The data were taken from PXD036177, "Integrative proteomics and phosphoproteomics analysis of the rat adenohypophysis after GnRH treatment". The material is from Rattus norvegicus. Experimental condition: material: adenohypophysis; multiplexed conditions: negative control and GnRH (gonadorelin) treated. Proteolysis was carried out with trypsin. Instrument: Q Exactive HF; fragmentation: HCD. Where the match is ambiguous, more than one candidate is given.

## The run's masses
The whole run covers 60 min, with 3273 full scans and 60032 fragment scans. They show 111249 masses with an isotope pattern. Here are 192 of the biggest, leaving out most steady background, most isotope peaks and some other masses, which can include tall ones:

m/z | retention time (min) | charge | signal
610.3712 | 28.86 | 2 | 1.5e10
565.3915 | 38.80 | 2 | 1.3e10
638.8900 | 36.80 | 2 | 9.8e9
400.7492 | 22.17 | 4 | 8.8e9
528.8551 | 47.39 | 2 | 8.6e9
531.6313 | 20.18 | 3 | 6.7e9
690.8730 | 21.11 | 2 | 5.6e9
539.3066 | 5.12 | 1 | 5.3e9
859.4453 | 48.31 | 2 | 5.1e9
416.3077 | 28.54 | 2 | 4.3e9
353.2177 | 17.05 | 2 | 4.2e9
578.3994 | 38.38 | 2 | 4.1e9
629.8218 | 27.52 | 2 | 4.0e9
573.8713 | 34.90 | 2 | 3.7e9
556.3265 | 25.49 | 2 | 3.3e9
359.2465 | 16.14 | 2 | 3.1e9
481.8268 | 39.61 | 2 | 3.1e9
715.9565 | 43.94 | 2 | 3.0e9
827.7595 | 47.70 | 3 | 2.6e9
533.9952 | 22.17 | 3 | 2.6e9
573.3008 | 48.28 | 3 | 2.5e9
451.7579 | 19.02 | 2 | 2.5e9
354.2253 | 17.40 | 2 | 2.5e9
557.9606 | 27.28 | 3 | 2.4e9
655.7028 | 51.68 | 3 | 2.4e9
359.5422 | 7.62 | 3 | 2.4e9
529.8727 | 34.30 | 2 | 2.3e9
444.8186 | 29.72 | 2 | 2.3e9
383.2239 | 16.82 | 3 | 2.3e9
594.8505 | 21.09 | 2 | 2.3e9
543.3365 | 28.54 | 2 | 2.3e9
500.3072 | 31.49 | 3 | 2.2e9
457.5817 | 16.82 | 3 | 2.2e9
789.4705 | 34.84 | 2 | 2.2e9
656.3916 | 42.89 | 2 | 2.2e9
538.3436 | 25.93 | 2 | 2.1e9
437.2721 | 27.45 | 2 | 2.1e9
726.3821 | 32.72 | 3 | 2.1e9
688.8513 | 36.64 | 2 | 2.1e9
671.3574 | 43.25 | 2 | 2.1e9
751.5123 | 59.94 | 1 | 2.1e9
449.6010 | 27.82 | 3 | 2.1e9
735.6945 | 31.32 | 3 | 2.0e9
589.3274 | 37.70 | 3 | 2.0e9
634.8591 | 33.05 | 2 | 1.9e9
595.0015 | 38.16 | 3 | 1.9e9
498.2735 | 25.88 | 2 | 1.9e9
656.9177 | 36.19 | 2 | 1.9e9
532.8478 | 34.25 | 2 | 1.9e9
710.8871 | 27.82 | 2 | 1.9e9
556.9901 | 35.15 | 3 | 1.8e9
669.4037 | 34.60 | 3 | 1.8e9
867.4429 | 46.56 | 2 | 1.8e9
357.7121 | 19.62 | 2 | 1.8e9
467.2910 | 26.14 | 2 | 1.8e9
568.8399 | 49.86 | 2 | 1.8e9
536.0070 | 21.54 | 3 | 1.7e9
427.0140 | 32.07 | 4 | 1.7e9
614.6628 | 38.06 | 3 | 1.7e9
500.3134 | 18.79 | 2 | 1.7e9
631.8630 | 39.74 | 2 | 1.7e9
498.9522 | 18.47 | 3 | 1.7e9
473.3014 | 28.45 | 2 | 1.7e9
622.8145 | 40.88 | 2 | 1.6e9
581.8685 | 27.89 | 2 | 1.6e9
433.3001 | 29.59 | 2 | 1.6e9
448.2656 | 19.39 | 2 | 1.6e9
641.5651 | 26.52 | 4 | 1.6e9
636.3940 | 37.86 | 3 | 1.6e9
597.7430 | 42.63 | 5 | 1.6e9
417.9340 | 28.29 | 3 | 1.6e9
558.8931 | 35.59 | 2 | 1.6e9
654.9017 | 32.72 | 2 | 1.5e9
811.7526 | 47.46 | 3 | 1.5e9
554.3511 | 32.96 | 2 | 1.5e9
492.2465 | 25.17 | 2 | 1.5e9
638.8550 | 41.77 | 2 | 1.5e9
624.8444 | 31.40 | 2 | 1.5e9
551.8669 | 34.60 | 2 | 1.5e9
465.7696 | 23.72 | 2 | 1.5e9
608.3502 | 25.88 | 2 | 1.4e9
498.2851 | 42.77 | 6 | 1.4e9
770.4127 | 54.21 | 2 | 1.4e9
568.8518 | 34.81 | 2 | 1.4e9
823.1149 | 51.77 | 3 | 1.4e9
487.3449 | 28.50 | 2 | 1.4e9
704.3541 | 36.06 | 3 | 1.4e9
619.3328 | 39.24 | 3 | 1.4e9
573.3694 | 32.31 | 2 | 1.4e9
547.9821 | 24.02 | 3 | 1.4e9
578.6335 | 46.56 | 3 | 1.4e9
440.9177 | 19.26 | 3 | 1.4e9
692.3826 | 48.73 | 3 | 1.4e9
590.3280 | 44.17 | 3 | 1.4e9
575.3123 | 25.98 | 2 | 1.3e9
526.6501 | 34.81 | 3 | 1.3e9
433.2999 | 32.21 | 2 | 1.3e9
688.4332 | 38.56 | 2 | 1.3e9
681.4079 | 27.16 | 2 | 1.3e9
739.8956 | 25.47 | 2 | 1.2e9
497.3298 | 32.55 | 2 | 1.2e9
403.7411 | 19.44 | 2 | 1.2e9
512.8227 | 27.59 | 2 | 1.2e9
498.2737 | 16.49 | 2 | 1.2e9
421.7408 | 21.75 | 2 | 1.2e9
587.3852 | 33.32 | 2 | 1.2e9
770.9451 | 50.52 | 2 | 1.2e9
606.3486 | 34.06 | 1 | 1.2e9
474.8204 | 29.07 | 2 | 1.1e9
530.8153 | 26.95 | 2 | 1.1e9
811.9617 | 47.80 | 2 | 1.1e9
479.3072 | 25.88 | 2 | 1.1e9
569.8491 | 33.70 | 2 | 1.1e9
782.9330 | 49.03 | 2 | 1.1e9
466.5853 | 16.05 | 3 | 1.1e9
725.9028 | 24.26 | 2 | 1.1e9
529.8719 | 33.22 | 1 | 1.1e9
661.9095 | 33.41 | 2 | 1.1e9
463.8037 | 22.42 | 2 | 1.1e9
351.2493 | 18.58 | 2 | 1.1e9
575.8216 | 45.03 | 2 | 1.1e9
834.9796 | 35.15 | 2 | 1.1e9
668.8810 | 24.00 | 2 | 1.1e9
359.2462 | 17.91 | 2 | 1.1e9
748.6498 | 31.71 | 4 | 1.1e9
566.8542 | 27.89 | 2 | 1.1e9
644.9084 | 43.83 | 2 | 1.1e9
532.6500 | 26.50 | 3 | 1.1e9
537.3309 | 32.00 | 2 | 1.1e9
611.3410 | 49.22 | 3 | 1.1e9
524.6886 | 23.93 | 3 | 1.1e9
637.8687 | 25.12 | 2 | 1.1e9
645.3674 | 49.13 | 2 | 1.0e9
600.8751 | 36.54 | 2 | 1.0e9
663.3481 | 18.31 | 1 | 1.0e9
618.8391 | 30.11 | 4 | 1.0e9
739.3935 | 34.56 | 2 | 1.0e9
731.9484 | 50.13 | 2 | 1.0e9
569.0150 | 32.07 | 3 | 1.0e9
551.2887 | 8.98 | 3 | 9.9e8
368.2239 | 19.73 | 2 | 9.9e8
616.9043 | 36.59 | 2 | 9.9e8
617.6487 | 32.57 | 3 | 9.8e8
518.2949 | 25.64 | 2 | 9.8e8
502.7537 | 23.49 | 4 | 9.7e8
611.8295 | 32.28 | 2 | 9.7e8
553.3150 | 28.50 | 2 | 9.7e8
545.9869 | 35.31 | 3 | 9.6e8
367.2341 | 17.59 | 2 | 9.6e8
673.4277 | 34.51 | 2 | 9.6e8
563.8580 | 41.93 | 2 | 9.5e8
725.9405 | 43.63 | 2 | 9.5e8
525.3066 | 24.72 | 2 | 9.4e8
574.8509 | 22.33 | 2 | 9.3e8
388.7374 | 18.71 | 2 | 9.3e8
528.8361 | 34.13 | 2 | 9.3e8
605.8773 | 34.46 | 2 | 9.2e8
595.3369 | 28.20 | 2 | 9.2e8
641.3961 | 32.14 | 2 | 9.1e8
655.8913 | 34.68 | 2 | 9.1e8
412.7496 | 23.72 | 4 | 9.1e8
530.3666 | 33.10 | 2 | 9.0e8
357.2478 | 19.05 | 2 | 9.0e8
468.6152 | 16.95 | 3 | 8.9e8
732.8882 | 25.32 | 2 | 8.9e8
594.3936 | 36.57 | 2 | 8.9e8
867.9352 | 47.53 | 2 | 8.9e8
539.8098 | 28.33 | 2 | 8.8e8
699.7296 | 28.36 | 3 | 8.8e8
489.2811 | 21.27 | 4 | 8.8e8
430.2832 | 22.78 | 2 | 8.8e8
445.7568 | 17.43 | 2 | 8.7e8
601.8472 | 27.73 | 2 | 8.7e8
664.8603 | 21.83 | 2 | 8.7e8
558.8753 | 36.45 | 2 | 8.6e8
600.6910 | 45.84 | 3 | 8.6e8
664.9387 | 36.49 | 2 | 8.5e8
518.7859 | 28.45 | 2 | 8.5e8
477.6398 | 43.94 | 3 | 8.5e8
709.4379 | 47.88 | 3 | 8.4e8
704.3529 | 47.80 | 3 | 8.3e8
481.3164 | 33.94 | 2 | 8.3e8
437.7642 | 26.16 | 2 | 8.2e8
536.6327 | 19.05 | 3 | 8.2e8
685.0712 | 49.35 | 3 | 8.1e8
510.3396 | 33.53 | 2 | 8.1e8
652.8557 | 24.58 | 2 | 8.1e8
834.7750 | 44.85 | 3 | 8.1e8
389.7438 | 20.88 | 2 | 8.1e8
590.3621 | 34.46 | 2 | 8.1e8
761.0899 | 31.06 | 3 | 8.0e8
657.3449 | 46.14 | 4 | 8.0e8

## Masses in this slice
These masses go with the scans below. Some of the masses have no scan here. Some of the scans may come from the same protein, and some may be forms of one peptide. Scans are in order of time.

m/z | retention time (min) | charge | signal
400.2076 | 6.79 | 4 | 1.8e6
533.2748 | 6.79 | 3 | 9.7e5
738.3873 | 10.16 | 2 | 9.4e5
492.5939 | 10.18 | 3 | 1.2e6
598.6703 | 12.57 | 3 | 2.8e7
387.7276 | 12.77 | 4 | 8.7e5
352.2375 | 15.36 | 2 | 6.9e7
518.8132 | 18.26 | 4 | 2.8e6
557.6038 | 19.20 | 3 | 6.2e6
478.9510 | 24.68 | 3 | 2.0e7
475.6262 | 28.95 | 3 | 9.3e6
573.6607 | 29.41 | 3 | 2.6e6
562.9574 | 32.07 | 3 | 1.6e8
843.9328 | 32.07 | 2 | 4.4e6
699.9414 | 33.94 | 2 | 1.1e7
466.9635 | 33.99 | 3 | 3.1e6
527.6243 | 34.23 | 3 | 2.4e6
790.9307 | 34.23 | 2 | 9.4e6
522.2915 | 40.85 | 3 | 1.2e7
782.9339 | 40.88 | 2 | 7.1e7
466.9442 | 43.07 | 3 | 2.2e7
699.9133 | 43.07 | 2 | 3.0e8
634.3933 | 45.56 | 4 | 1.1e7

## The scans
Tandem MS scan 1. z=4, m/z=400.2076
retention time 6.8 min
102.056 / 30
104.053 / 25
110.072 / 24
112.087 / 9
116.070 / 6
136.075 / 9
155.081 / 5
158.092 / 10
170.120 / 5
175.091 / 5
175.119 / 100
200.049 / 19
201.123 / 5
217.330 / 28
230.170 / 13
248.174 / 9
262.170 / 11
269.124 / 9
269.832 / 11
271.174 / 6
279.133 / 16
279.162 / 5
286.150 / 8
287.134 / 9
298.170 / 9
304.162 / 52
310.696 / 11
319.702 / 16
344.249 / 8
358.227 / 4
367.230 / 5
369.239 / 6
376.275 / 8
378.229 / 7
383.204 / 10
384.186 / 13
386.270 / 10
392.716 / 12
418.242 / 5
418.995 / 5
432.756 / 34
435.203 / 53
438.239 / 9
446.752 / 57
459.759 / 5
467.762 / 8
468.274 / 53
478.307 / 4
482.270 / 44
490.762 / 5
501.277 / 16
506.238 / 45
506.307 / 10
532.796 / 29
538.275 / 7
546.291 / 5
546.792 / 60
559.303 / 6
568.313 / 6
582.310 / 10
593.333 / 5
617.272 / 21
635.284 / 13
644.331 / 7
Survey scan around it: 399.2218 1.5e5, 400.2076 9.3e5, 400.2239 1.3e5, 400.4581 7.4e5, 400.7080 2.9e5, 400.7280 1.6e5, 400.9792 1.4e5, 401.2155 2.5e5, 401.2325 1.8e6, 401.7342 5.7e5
Sequence: (+229.16)-HSRPQGAEAMER
Confidence: 99%
Fragment matches:
175.119  y1 +R
304.162  y2 +E
435.203  y3 +M
506.238  y4 +A
635.284  y5 +E
367.230  b1 +(+229.16)-H
418.242  b5++
279.162  b5+++
446.752  b6++ +G
298.170  b6+++
482.270  b7++ +A
546.792  b8++ +E
582.310  b9++ +A
158.092  y1-NH3
286.150  y2-H2O
287.134  y2-NH3
617.272  y5-H2O
593.333  b3-NH3
438.239  b6-NH3++
538.275  b8-NH3++
102.056  immonium E
104.053  immonium M
110.072  immonium H
112.087  immonium R-NH3
230.170  intact tag

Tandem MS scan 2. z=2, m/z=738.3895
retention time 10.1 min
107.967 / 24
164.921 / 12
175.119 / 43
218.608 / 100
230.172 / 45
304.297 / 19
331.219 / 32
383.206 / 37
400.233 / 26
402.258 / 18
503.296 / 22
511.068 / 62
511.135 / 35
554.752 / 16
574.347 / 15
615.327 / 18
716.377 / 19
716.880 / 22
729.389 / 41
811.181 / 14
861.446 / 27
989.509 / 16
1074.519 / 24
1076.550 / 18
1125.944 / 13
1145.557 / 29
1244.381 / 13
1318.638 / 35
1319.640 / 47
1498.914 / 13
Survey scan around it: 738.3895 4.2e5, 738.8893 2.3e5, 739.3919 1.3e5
Sequence: (+229.16)-TATATGEQSPGAR
Confidence: 99%
Fragment matches:
175.119  y1 +R
400.233  y4 +PGA
615.327  y6 +QS
1074.519  y11
1145.557  y12 +A
331.219  b1 +(+229.16)-T
402.258  b2 +A
503.296  b3 +T
574.347  b4 +A
861.446  b7 +TGE
989.509  b8 +Q
1076.550  b9 +S
383.206  y4-NH3
729.389  precursor-H2O++
230.172  intact tag

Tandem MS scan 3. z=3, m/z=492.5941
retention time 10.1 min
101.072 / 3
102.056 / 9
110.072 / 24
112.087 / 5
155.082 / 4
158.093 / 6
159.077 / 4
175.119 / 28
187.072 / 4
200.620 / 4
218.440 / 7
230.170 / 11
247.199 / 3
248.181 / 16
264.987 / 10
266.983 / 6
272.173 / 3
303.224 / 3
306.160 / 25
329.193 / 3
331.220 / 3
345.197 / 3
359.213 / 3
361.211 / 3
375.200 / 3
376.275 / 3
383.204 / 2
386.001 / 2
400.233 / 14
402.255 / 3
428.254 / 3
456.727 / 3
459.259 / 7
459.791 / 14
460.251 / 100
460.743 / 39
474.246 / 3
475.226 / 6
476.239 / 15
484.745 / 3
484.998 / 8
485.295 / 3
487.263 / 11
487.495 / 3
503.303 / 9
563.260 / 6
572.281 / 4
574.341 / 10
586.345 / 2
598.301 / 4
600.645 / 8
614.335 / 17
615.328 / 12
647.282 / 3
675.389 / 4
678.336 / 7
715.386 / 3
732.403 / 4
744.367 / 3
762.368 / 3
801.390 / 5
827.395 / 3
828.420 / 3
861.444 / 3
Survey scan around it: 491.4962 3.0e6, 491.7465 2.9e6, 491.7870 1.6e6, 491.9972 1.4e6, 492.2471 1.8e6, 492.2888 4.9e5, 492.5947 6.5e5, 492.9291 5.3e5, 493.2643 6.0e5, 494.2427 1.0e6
Same neutral mass as scan 2, in a different charge state and at about the same time. The peaks in common include scan 2's b1, b2, b3, b4, b7, y1, y4 and y6.
Sequence: (+229.16)-TATATGEQSPGAR
Confidence: 99%
Fragment matches:
175.119  y1 +R
400.233  y4 +PGA
200.620  y4++
487.263  y5 +S
615.328  y6 +Q
744.367  y7 +E
801.390  y8 +G
331.220  b1 +(+229.16)-T
402.255  b2 +A
503.303  b3 +T
574.341  b4 +A
675.389  b5 +T
732.403  b6 +G
861.444  b7 +E
158.093  y1-NH3
383.204  y4-NH3
598.301  y6-NH3
485.295  b3-H2O
303.224  a1
101.072  immonium Q
102.056  immonium E
112.087  immonium R-NH3
230.170  intact tag

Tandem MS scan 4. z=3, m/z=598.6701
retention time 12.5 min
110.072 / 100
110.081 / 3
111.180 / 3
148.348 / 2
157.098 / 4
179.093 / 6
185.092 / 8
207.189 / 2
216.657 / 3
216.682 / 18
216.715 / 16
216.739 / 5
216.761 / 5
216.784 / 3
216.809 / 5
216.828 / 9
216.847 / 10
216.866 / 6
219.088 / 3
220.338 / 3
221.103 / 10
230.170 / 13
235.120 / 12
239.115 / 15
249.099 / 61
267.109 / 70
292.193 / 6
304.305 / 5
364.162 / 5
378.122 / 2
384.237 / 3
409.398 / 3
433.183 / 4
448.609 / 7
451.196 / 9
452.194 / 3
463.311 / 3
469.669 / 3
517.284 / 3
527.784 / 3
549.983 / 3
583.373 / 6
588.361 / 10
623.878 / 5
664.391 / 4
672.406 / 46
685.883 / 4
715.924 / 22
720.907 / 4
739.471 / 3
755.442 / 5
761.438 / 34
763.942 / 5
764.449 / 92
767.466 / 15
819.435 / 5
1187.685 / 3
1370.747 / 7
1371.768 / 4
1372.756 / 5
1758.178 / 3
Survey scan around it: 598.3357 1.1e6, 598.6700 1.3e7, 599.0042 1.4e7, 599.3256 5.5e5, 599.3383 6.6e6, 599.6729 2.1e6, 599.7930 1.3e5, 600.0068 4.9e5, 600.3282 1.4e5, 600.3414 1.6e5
Sequence: (+42.01)-SHPSPAGK(+229.16)PSNSK(+229.16)
Confidence: 99%
Fragment matches:
463.311  y2 +SK(+229.16)
664.391  y4 +SN
761.438  y5 +P
588.361  y7++ +GK(+229.16)
623.878  y8++ +A
672.406  y9++ +P
715.924  y10++ +S
764.449  y11++ +P
267.109  b2 +(+42.01)-SH
364.162  b3 +P
451.196  b4 +S
517.284  b8++
755.442  y11-H2O++
249.099  b2-H2O
433.183  b4-H2O
239.115  a2
157.098  internal PS-CO
185.092  internal PS
235.120  internal HP
767.466  internal PSPAGK(+229.16)
110.072  immonium H
230.170  intact tag

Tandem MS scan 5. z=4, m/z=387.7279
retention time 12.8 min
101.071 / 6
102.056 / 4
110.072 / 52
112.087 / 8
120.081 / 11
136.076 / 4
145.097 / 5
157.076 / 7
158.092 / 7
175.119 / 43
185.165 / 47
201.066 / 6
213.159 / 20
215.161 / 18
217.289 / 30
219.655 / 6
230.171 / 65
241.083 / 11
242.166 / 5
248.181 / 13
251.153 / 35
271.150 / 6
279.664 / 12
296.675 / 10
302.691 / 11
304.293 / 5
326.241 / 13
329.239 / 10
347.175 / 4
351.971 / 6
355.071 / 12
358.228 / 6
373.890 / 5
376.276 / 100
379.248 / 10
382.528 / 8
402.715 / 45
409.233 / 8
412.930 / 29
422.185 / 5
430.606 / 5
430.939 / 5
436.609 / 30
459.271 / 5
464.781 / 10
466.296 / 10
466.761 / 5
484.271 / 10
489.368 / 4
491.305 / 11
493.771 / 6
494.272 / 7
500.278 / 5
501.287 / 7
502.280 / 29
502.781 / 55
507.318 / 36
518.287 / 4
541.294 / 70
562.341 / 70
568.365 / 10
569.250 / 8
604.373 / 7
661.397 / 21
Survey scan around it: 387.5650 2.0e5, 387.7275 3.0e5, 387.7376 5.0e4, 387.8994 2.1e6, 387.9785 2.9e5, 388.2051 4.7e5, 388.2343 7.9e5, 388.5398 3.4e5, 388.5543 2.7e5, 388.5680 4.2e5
Sequence: unidentified

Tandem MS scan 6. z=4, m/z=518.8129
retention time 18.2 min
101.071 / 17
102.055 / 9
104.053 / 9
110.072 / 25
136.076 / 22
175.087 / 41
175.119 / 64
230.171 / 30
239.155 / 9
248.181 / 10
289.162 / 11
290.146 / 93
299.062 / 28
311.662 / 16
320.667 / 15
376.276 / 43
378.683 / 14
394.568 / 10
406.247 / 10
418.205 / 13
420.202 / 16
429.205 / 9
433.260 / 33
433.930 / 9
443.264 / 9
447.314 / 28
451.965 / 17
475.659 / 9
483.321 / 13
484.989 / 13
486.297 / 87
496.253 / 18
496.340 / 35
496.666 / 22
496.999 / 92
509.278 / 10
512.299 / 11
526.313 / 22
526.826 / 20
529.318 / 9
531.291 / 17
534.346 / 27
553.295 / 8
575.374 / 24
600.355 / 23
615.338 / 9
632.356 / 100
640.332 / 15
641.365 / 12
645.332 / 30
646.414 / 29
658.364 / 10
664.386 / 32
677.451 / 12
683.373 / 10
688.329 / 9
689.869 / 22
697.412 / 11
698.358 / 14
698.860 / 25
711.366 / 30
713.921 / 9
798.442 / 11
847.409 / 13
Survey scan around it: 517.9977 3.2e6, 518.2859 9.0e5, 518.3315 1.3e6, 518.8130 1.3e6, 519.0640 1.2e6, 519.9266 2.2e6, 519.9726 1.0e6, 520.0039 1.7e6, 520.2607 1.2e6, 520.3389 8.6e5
Sequence: (+229.16)-K(+229.16)HQISM(+15.99)QVAQAK(+229.16)
Confidence: 99%
Fragment matches:
376.276  y1 +K(+229.16)
447.314  y2 +A
575.374  y3 +Q
646.414  y4 +A
483.321  b4++
600.355  b6++ +SM(+15.99)
664.386  b7++ +Q
443.264  b7+++
713.921  b8++ +V
101.071  immonium Q
104.053  immonium M
110.072  immonium H
230.171  intact tag

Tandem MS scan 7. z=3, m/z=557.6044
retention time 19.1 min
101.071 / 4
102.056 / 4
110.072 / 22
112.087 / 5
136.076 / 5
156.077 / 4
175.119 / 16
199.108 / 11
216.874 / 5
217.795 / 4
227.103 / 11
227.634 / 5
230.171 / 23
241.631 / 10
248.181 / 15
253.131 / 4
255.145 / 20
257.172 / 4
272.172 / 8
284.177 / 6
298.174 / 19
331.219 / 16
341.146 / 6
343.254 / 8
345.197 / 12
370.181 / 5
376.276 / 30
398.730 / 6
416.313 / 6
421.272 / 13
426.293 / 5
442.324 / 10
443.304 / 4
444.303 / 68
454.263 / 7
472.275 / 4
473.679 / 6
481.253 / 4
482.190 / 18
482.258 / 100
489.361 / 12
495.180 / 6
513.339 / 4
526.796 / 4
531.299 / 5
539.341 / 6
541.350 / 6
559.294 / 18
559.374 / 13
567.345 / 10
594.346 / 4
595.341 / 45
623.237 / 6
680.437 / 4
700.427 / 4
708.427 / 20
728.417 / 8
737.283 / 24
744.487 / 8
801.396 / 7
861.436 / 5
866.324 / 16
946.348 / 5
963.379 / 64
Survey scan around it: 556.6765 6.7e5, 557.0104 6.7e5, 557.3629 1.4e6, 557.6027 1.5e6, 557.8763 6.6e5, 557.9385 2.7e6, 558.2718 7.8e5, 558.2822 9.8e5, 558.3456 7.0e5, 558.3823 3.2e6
Sequence: (+229.16)-DHILPENQC(+57.02)C(+57.02)R
Confidence: 99%
Fragment matches:
175.119  y1 +R
495.180  y3 +C(+57.02)C(+57.02)
623.237  y4 +Q
737.283  y5 +N
866.324  y6 +E
963.379  y7 +P
482.190  y7++
345.197  b1 +(+229.16)-D
482.258  b2 +H
241.631  b2++
595.341  b3 +I
298.174  b3++
708.427  b4 +L
946.348  y7-NH3
473.679  y7-NH3++
454.263  a2
567.345  a3
199.108  internal PE-CO
227.103  internal PE
341.146  internal PEN
101.071  immonium Q
102.056  immonium E
110.072  immonium H
112.087  immonium R-NH3
230.171  intact tag

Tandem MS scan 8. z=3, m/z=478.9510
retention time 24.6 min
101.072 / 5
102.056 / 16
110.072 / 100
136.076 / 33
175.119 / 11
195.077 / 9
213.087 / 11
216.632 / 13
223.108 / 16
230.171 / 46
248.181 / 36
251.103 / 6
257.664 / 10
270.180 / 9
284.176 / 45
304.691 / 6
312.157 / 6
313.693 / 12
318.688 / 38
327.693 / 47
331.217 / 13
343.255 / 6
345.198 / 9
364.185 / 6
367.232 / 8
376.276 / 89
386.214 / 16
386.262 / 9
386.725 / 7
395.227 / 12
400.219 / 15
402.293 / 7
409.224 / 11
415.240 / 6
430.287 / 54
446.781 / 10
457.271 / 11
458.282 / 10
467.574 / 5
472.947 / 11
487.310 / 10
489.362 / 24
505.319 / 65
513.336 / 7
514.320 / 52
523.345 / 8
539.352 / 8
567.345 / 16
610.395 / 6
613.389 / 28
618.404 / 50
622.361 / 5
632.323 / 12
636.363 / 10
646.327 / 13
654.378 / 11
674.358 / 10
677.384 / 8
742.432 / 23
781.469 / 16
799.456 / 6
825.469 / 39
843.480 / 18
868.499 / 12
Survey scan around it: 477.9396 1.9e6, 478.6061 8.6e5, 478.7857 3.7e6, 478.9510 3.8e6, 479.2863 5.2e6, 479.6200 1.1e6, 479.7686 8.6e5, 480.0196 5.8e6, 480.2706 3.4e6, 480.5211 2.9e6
Sequence: (+229.16)-TVHSYLEK(+229.16)
Confidence: 99%
Fragment matches:
376.276  y1 +K(+229.16)
505.319  y2 +E
618.404  y3 +L
781.469  y4 +Y
868.499  y5 +S
331.217  b1 +(+229.16)-T
430.287  b2 +V
567.345  b3 +H
284.176  b3++
654.378  b4 +S
327.693  b4++
409.224  b5++ +Y
487.310  y2-H2O
636.363  b4-H2O
318.688  b4-H2O++
400.219  b5-H2O++
402.293  a2
539.352  a3
472.947  precursor-H2O+++
223.108  internal SY-CO
251.103  internal SY
364.185  internal SYL
102.056  immonium E
110.072  immonium H
136.076  immonium Y
230.171  intact tag

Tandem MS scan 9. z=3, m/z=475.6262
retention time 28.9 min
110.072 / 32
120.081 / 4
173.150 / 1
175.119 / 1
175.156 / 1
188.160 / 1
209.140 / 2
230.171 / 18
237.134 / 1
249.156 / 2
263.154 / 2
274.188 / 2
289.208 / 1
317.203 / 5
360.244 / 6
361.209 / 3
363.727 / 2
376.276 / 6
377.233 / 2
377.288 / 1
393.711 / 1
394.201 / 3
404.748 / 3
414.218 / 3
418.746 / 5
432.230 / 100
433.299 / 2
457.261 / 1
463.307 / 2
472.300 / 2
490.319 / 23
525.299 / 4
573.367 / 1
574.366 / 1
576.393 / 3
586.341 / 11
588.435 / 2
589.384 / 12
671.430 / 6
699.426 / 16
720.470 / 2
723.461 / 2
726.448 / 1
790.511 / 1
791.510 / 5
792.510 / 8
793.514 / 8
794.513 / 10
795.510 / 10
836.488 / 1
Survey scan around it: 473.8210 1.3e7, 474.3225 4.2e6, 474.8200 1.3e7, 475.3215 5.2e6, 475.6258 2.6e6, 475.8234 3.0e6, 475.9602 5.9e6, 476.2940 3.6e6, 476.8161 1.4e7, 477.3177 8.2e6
Sequence: (+229.16)-IENIHVGGK(+229.16)
Confidence: 99%
Fragment matches:
376.276  y1 +K(+229.16)
433.299  y2 +G
490.319  y3 +G
589.384  y4 +V
726.448  y5 +H
363.727  y5++
472.300  b2 +(+229.16)-IE
586.341  b3 +N
699.426  b4 +I
836.488  b5 +H
418.746  b5++
525.299  b8++ +VGG
671.430  a4
110.072  immonium H
230.171  intact tag

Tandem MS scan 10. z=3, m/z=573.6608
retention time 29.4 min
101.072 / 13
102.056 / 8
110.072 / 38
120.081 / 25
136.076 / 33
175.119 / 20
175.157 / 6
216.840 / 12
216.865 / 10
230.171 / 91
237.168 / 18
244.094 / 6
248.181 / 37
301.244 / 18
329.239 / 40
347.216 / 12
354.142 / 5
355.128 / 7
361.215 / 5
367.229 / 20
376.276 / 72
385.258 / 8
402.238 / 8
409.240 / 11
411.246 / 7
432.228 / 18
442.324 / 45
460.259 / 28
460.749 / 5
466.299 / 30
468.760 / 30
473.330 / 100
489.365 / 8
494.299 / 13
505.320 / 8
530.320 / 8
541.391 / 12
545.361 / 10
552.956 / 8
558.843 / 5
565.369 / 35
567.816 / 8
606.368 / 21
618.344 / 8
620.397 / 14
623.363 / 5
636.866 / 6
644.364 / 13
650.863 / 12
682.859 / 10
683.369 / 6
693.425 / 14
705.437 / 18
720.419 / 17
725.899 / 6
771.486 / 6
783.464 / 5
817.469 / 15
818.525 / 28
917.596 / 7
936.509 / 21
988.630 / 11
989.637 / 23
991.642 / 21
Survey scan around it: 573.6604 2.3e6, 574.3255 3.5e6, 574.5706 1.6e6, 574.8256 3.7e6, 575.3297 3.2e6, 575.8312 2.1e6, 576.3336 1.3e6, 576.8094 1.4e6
Sequence: (+229.16)-HVVQQDYFPK(+229.16)
Confidence: 99%
Fragment matches:
376.276  y1 +K(+229.16)
473.330  y2 +P
237.168  y2++
620.397  y3 +F
783.464  y4 +Y
367.229  b1 +(+229.16)-H
466.299  b2 +V
565.369  b3 +V
693.425  b4 +Q
347.216  b4++
411.246  b5++ +Q
936.509  b6 +D
468.760  b6++
402.238  b5-H2O++
244.094  internal QD
101.072  immonium Q
110.072  immonium H
120.081  immonium F
136.076  immonium Y
230.171  intact tag

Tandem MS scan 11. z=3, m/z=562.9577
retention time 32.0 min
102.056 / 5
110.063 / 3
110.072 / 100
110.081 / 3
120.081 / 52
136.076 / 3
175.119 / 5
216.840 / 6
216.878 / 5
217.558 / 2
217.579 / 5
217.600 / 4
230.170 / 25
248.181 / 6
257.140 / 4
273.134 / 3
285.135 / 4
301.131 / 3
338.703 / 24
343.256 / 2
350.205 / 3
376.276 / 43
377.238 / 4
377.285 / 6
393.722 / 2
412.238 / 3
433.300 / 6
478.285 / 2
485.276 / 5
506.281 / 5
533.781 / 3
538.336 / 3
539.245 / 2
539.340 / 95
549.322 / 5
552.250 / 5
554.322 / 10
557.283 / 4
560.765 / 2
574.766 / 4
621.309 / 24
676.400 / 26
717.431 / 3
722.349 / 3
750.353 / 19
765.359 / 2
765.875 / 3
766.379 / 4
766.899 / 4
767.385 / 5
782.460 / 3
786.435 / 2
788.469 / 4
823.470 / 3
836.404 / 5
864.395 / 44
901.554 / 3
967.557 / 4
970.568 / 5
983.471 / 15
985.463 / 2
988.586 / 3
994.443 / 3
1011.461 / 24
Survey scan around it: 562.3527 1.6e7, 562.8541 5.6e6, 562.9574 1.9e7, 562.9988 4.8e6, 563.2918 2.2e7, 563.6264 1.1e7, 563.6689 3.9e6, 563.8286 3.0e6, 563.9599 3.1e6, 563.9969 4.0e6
Sequence: (+229.16)-FEDENFHYK(+229.16)
Confidence: 99%
Fragment matches:
376.276  y1 +K(+229.16)
539.340  y2 +Y
676.400  y3 +H
338.703  y3++
823.470  y4 +F
412.238  y4++
533.781  y6++ +EN
377.238  b1 +(+229.16)-F
506.281  b2 +E
621.309  b3 +D
750.353  b4 +E
864.395  b5 +N
1011.461  b6 +F
574.766  b7++ +H
994.443  b6-NH3
478.285  a2
836.404  a5
983.471  a6
557.283  precursor-NH3+++
257.140  internal FH-CO
273.134  internal HY-CO
285.135  internal FH
301.131  internal HY
102.056  immonium E
110.072  immonium H
120.081  immonium F
136.076  immonium Y
230.170  intact tag

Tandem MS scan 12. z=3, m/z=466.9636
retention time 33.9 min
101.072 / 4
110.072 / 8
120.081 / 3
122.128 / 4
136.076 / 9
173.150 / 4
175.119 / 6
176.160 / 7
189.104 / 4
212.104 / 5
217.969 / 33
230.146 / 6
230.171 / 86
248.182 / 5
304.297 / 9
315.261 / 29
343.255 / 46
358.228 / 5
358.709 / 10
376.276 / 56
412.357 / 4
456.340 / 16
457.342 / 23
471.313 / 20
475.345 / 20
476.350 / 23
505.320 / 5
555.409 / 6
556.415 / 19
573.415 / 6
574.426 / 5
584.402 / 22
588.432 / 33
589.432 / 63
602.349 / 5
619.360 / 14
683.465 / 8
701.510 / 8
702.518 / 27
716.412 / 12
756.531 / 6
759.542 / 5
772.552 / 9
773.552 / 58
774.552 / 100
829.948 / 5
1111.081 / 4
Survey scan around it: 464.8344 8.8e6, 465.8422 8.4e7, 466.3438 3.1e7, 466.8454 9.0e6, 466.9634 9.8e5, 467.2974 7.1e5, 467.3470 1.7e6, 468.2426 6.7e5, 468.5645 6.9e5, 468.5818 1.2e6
Sequence: (+229.16)-QLIVPNEK(+229.16)
Confidence: 99%
Fragment matches:
376.276  y1 +K(+229.16)
505.320  y2 +E
619.360  y3 +N
716.412  y4 +P
358.709  y4++
358.228  b1 +(+229.16)-Q
471.313  b2 +L
584.402  b3 +I
683.465  b4 +V
101.072  immonium Q
230.171  intact tag

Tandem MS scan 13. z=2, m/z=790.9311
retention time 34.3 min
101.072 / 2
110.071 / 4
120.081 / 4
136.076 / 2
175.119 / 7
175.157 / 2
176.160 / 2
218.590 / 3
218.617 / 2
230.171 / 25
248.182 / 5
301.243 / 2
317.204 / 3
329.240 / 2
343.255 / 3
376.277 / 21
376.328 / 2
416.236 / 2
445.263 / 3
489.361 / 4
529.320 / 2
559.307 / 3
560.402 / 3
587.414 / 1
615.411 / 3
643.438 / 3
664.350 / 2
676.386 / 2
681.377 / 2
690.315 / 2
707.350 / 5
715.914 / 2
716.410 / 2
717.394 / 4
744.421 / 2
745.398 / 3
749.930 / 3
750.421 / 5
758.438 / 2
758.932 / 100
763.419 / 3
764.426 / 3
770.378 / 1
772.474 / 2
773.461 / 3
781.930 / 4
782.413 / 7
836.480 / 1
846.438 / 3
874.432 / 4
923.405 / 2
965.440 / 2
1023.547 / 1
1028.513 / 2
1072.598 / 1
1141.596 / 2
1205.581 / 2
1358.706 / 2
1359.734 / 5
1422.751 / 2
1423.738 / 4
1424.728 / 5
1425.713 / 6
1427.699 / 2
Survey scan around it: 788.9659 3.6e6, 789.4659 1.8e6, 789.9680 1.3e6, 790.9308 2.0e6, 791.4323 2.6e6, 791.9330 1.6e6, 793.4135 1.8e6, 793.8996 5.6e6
Sequence: (+229.16)-SQNWEM(+15.99)AIK(+229.16)
Confidence: 99%
Fragment matches:
376.277  y1 +K(+229.16)
489.361  y2 +I
560.402  y3 +A
836.480  y5 +EM(+15.99)
317.204  b1 +(+229.16)-S
445.263  b2 +Q
559.307  b3 +N
745.398  b4 +W
874.432  b5 +E
1205.581  b8 +M(+15.99)AI
643.438  y4-CH4SO
1072.598  y7-CH4SO
1141.596  b8-CH4SO
717.394  a4
846.438  a5
758.932  precursor-CH4SO++
781.930  precursor-H2O++
782.413  precursor-NH3++
101.072  immonium Q
230.171  intact tag

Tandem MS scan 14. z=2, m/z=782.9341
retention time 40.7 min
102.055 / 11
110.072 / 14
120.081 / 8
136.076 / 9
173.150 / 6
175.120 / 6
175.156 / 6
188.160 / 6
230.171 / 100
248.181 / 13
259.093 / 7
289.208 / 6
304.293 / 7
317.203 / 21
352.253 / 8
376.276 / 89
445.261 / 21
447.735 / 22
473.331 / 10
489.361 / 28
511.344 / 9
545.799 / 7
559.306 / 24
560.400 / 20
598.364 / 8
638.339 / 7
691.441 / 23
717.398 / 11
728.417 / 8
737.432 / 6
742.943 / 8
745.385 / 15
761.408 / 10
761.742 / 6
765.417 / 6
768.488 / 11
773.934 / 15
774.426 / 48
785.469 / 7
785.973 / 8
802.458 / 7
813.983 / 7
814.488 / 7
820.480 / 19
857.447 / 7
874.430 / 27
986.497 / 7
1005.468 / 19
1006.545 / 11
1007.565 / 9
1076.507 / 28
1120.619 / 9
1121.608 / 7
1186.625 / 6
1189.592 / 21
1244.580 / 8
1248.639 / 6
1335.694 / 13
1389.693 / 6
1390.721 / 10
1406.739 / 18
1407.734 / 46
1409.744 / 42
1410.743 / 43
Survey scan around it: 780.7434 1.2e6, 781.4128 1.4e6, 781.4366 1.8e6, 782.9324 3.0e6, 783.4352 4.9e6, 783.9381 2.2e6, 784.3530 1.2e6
Relative to scan 13, this peptide measures about 15.99 Da lighter. Recurring here: scan 13's b1, b2, b3, b4, b5, y1, y2 and y3. Shifted by that mass: that scan's b8 to 1189.592, y5 to 820.480.
Sequence: (+229.16)-SQNWEMAIK(+229.16)
Confidence: 99%
Fragment matches:
376.276  y1 +K(+229.16)
489.361  y2 +I
560.400  y3 +A
691.441  y4 +M
820.480  y5 +E
317.203  b1 +(+229.16)-S
445.261  b2 +Q
559.306  b3 +N
745.385  b4 +W
874.430  b5 +E
1005.468  b6 +M
1076.507  b7 +A
1189.592  b8 +I
289.208  a1
773.934  precursor-H2O++
774.426  precursor-NH3++
102.055  immonium E
230.171  intact tag

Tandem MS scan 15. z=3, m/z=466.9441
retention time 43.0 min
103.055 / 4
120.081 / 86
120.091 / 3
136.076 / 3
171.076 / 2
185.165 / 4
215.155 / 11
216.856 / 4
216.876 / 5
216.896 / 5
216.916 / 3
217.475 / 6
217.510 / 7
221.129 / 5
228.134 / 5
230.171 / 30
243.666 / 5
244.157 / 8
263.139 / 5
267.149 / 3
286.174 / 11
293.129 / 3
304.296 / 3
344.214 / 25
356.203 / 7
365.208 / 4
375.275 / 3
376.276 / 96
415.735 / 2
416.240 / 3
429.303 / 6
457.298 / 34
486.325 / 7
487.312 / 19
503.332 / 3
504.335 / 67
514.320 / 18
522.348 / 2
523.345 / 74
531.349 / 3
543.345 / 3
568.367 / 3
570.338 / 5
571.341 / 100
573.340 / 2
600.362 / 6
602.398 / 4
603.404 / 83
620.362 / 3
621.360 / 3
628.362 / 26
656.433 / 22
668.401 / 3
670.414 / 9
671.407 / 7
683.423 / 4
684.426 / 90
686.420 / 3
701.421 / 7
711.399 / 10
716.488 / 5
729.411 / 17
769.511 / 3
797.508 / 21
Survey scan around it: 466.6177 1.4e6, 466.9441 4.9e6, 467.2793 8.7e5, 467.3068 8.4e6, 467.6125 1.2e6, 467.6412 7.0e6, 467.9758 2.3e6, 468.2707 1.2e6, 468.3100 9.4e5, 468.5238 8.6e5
Sequence: (+229.16)-NIGNTFFK(+229.16)
Confidence: 99%
Fragment matches:
376.276  y1 +K(+229.16)
523.345  y2 +F
670.414  y3 +F
344.214  b1 +(+229.16)-N
457.298  b2 +I
514.320  b3 +G
628.362  b4 +N
729.411  b5 +T
711.399  b5-H2O
429.303  a2
486.325  a3
120.081  immonium F
230.171  intact tag

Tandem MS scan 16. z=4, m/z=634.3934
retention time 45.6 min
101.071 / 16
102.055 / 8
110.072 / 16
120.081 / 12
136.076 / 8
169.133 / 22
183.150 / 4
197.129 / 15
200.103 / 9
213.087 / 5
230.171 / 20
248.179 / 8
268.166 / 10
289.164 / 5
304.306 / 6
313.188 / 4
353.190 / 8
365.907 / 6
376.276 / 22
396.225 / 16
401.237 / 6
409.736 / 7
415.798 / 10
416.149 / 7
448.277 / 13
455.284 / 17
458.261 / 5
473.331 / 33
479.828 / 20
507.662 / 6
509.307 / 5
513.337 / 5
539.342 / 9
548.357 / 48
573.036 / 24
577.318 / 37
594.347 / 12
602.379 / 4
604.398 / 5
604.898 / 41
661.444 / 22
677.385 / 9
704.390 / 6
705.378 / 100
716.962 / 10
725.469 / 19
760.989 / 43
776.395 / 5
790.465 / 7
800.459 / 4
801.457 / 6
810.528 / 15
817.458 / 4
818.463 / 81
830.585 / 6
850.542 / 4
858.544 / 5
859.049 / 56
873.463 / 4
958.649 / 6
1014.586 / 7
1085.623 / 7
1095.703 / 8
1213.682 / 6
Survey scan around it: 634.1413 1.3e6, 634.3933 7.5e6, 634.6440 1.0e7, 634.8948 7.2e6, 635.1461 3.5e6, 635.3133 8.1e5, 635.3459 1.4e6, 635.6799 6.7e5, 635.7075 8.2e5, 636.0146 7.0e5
Sequence: (+229.16)-FAEQLPVAQIIHQK(+229.16)PK(+229.16)
Confidence: 99%
Fragment matches:
376.276  y1 +K(+229.16)
473.331  y2 +P
830.585  y3 +K(+229.16)
415.798  y3++
958.649  y4 +Q
479.828  y4++
1095.703  y5 +H
548.357  y5++
365.907  y5+++
604.898  y6++ +I
661.444  y7++ +I
725.469  y8++ +Q
760.989  y9++ +A
507.662  y9+++
810.528  y10++ +V
859.049  y11++ +P
573.036  y11+++
448.277  b2 +(+229.16)-FA
577.318  b3 +E
705.378  b4 +Q
818.463  b5 +L
1014.586  b7 +PV
1085.623  b8 +A
1213.682  b9 +Q
716.962  y8-NH3++
850.542  y11-NH3++
800.459  b5-H2O
677.385  a4
790.465  a5
169.133  internal PV-CO
197.129  internal PV
200.103  internal AQ
268.166  internal PVA
313.188  internal AQI
396.225  internal PVAQ
509.307  internal PVAQI
101.071  immonium Q
102.055  immonium E
110.072  immonium H
120.081  immonium F
230.171  intact tag

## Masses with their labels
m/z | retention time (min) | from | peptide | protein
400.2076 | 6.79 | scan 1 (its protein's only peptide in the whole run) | (+229.16)-HSRPQGAEAMER | Polr1a (rests on one peptide)
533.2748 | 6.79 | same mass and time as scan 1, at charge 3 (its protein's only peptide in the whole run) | (+229.16)-HSRPQGAEAMER | Polr1a (rests on one peptide)
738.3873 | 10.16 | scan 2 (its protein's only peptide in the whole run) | (+229.16)-TATATGEQSPGAR | Wwp2 (rests on one peptide)
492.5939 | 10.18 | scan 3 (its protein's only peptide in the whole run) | (+229.16)-TATATGEQSPGAR | Wwp2 (rests on one peptide)
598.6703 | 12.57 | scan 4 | (+42.01)-SHPSPAGK(+229.16)PSNSK(+229.16) | Ppid
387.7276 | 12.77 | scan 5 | unknown | -
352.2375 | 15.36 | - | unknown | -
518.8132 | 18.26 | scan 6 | (+229.16)-K(+229.16)HQISM(+15.99)QVAQAK(+229.16) | Agpat4
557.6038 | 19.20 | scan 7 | (+229.16)-DHILPENQC(+57.02)C(+57.02)R | Nell1
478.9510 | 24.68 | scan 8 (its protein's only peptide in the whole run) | (+229.16)-TVHSYLEK(+229.16) | Stag1 (rests on one peptide)
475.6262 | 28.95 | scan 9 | (+229.16)-IENIHVGGK(+229.16) | Ap3b1
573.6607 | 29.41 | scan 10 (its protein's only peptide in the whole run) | (+229.16)-HVVQQDYFPK(+229.16) | Rangap1 (rests on one peptide)
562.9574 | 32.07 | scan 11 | (+229.16)-FEDENFHYK(+229.16) | Ppid
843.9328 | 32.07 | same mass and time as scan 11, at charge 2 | (+229.16)-FEDENFHYK(+229.16) | Ppid
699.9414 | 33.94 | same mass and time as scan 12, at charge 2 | (+229.16)-QLIVPNEK(+229.16) | Ap3b1
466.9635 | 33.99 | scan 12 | (+229.16)-QLIVPNEK(+229.16) | Ap3b1
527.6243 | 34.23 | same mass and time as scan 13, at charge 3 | (+229.16)-SQNWEM(+15.99)AIK(+229.16) | Ppid
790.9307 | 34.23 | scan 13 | (+229.16)-SQNWEM(+15.99)AIK(+229.16) | Ppid
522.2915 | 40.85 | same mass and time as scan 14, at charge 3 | (+229.16)-SQNWEMAIK(+229.16) | Ppid
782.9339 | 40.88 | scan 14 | (+229.16)-SQNWEMAIK(+229.16) | Ppid
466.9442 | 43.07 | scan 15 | (+229.16)-NIGNTFFK(+229.16) | Ppid
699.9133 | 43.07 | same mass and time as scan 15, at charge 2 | (+229.16)-NIGNTFFK(+229.16) | Ppid
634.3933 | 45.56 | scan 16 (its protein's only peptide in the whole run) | (+229.16)-FAEQLPVAQIIHQK(+229.16)PK(+229.16) | Pigk (rests on one peptide)

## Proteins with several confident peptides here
- Scans 4, 11, 13, 14 and 15: 4 peptides of Peptidyl-prolyl cis-trans isomerase D (Ppid, Q6DGG0). These scans cover residues 2-14, 103-111 and 228-244 of its 370 residues.
- Scans 9 and 12: 2 peptides of AP-3 complex subunit beta (Ap3b1, A0ABK0LIE5). These scans cover residues 577-584 and 916-924 of its 1099 residues.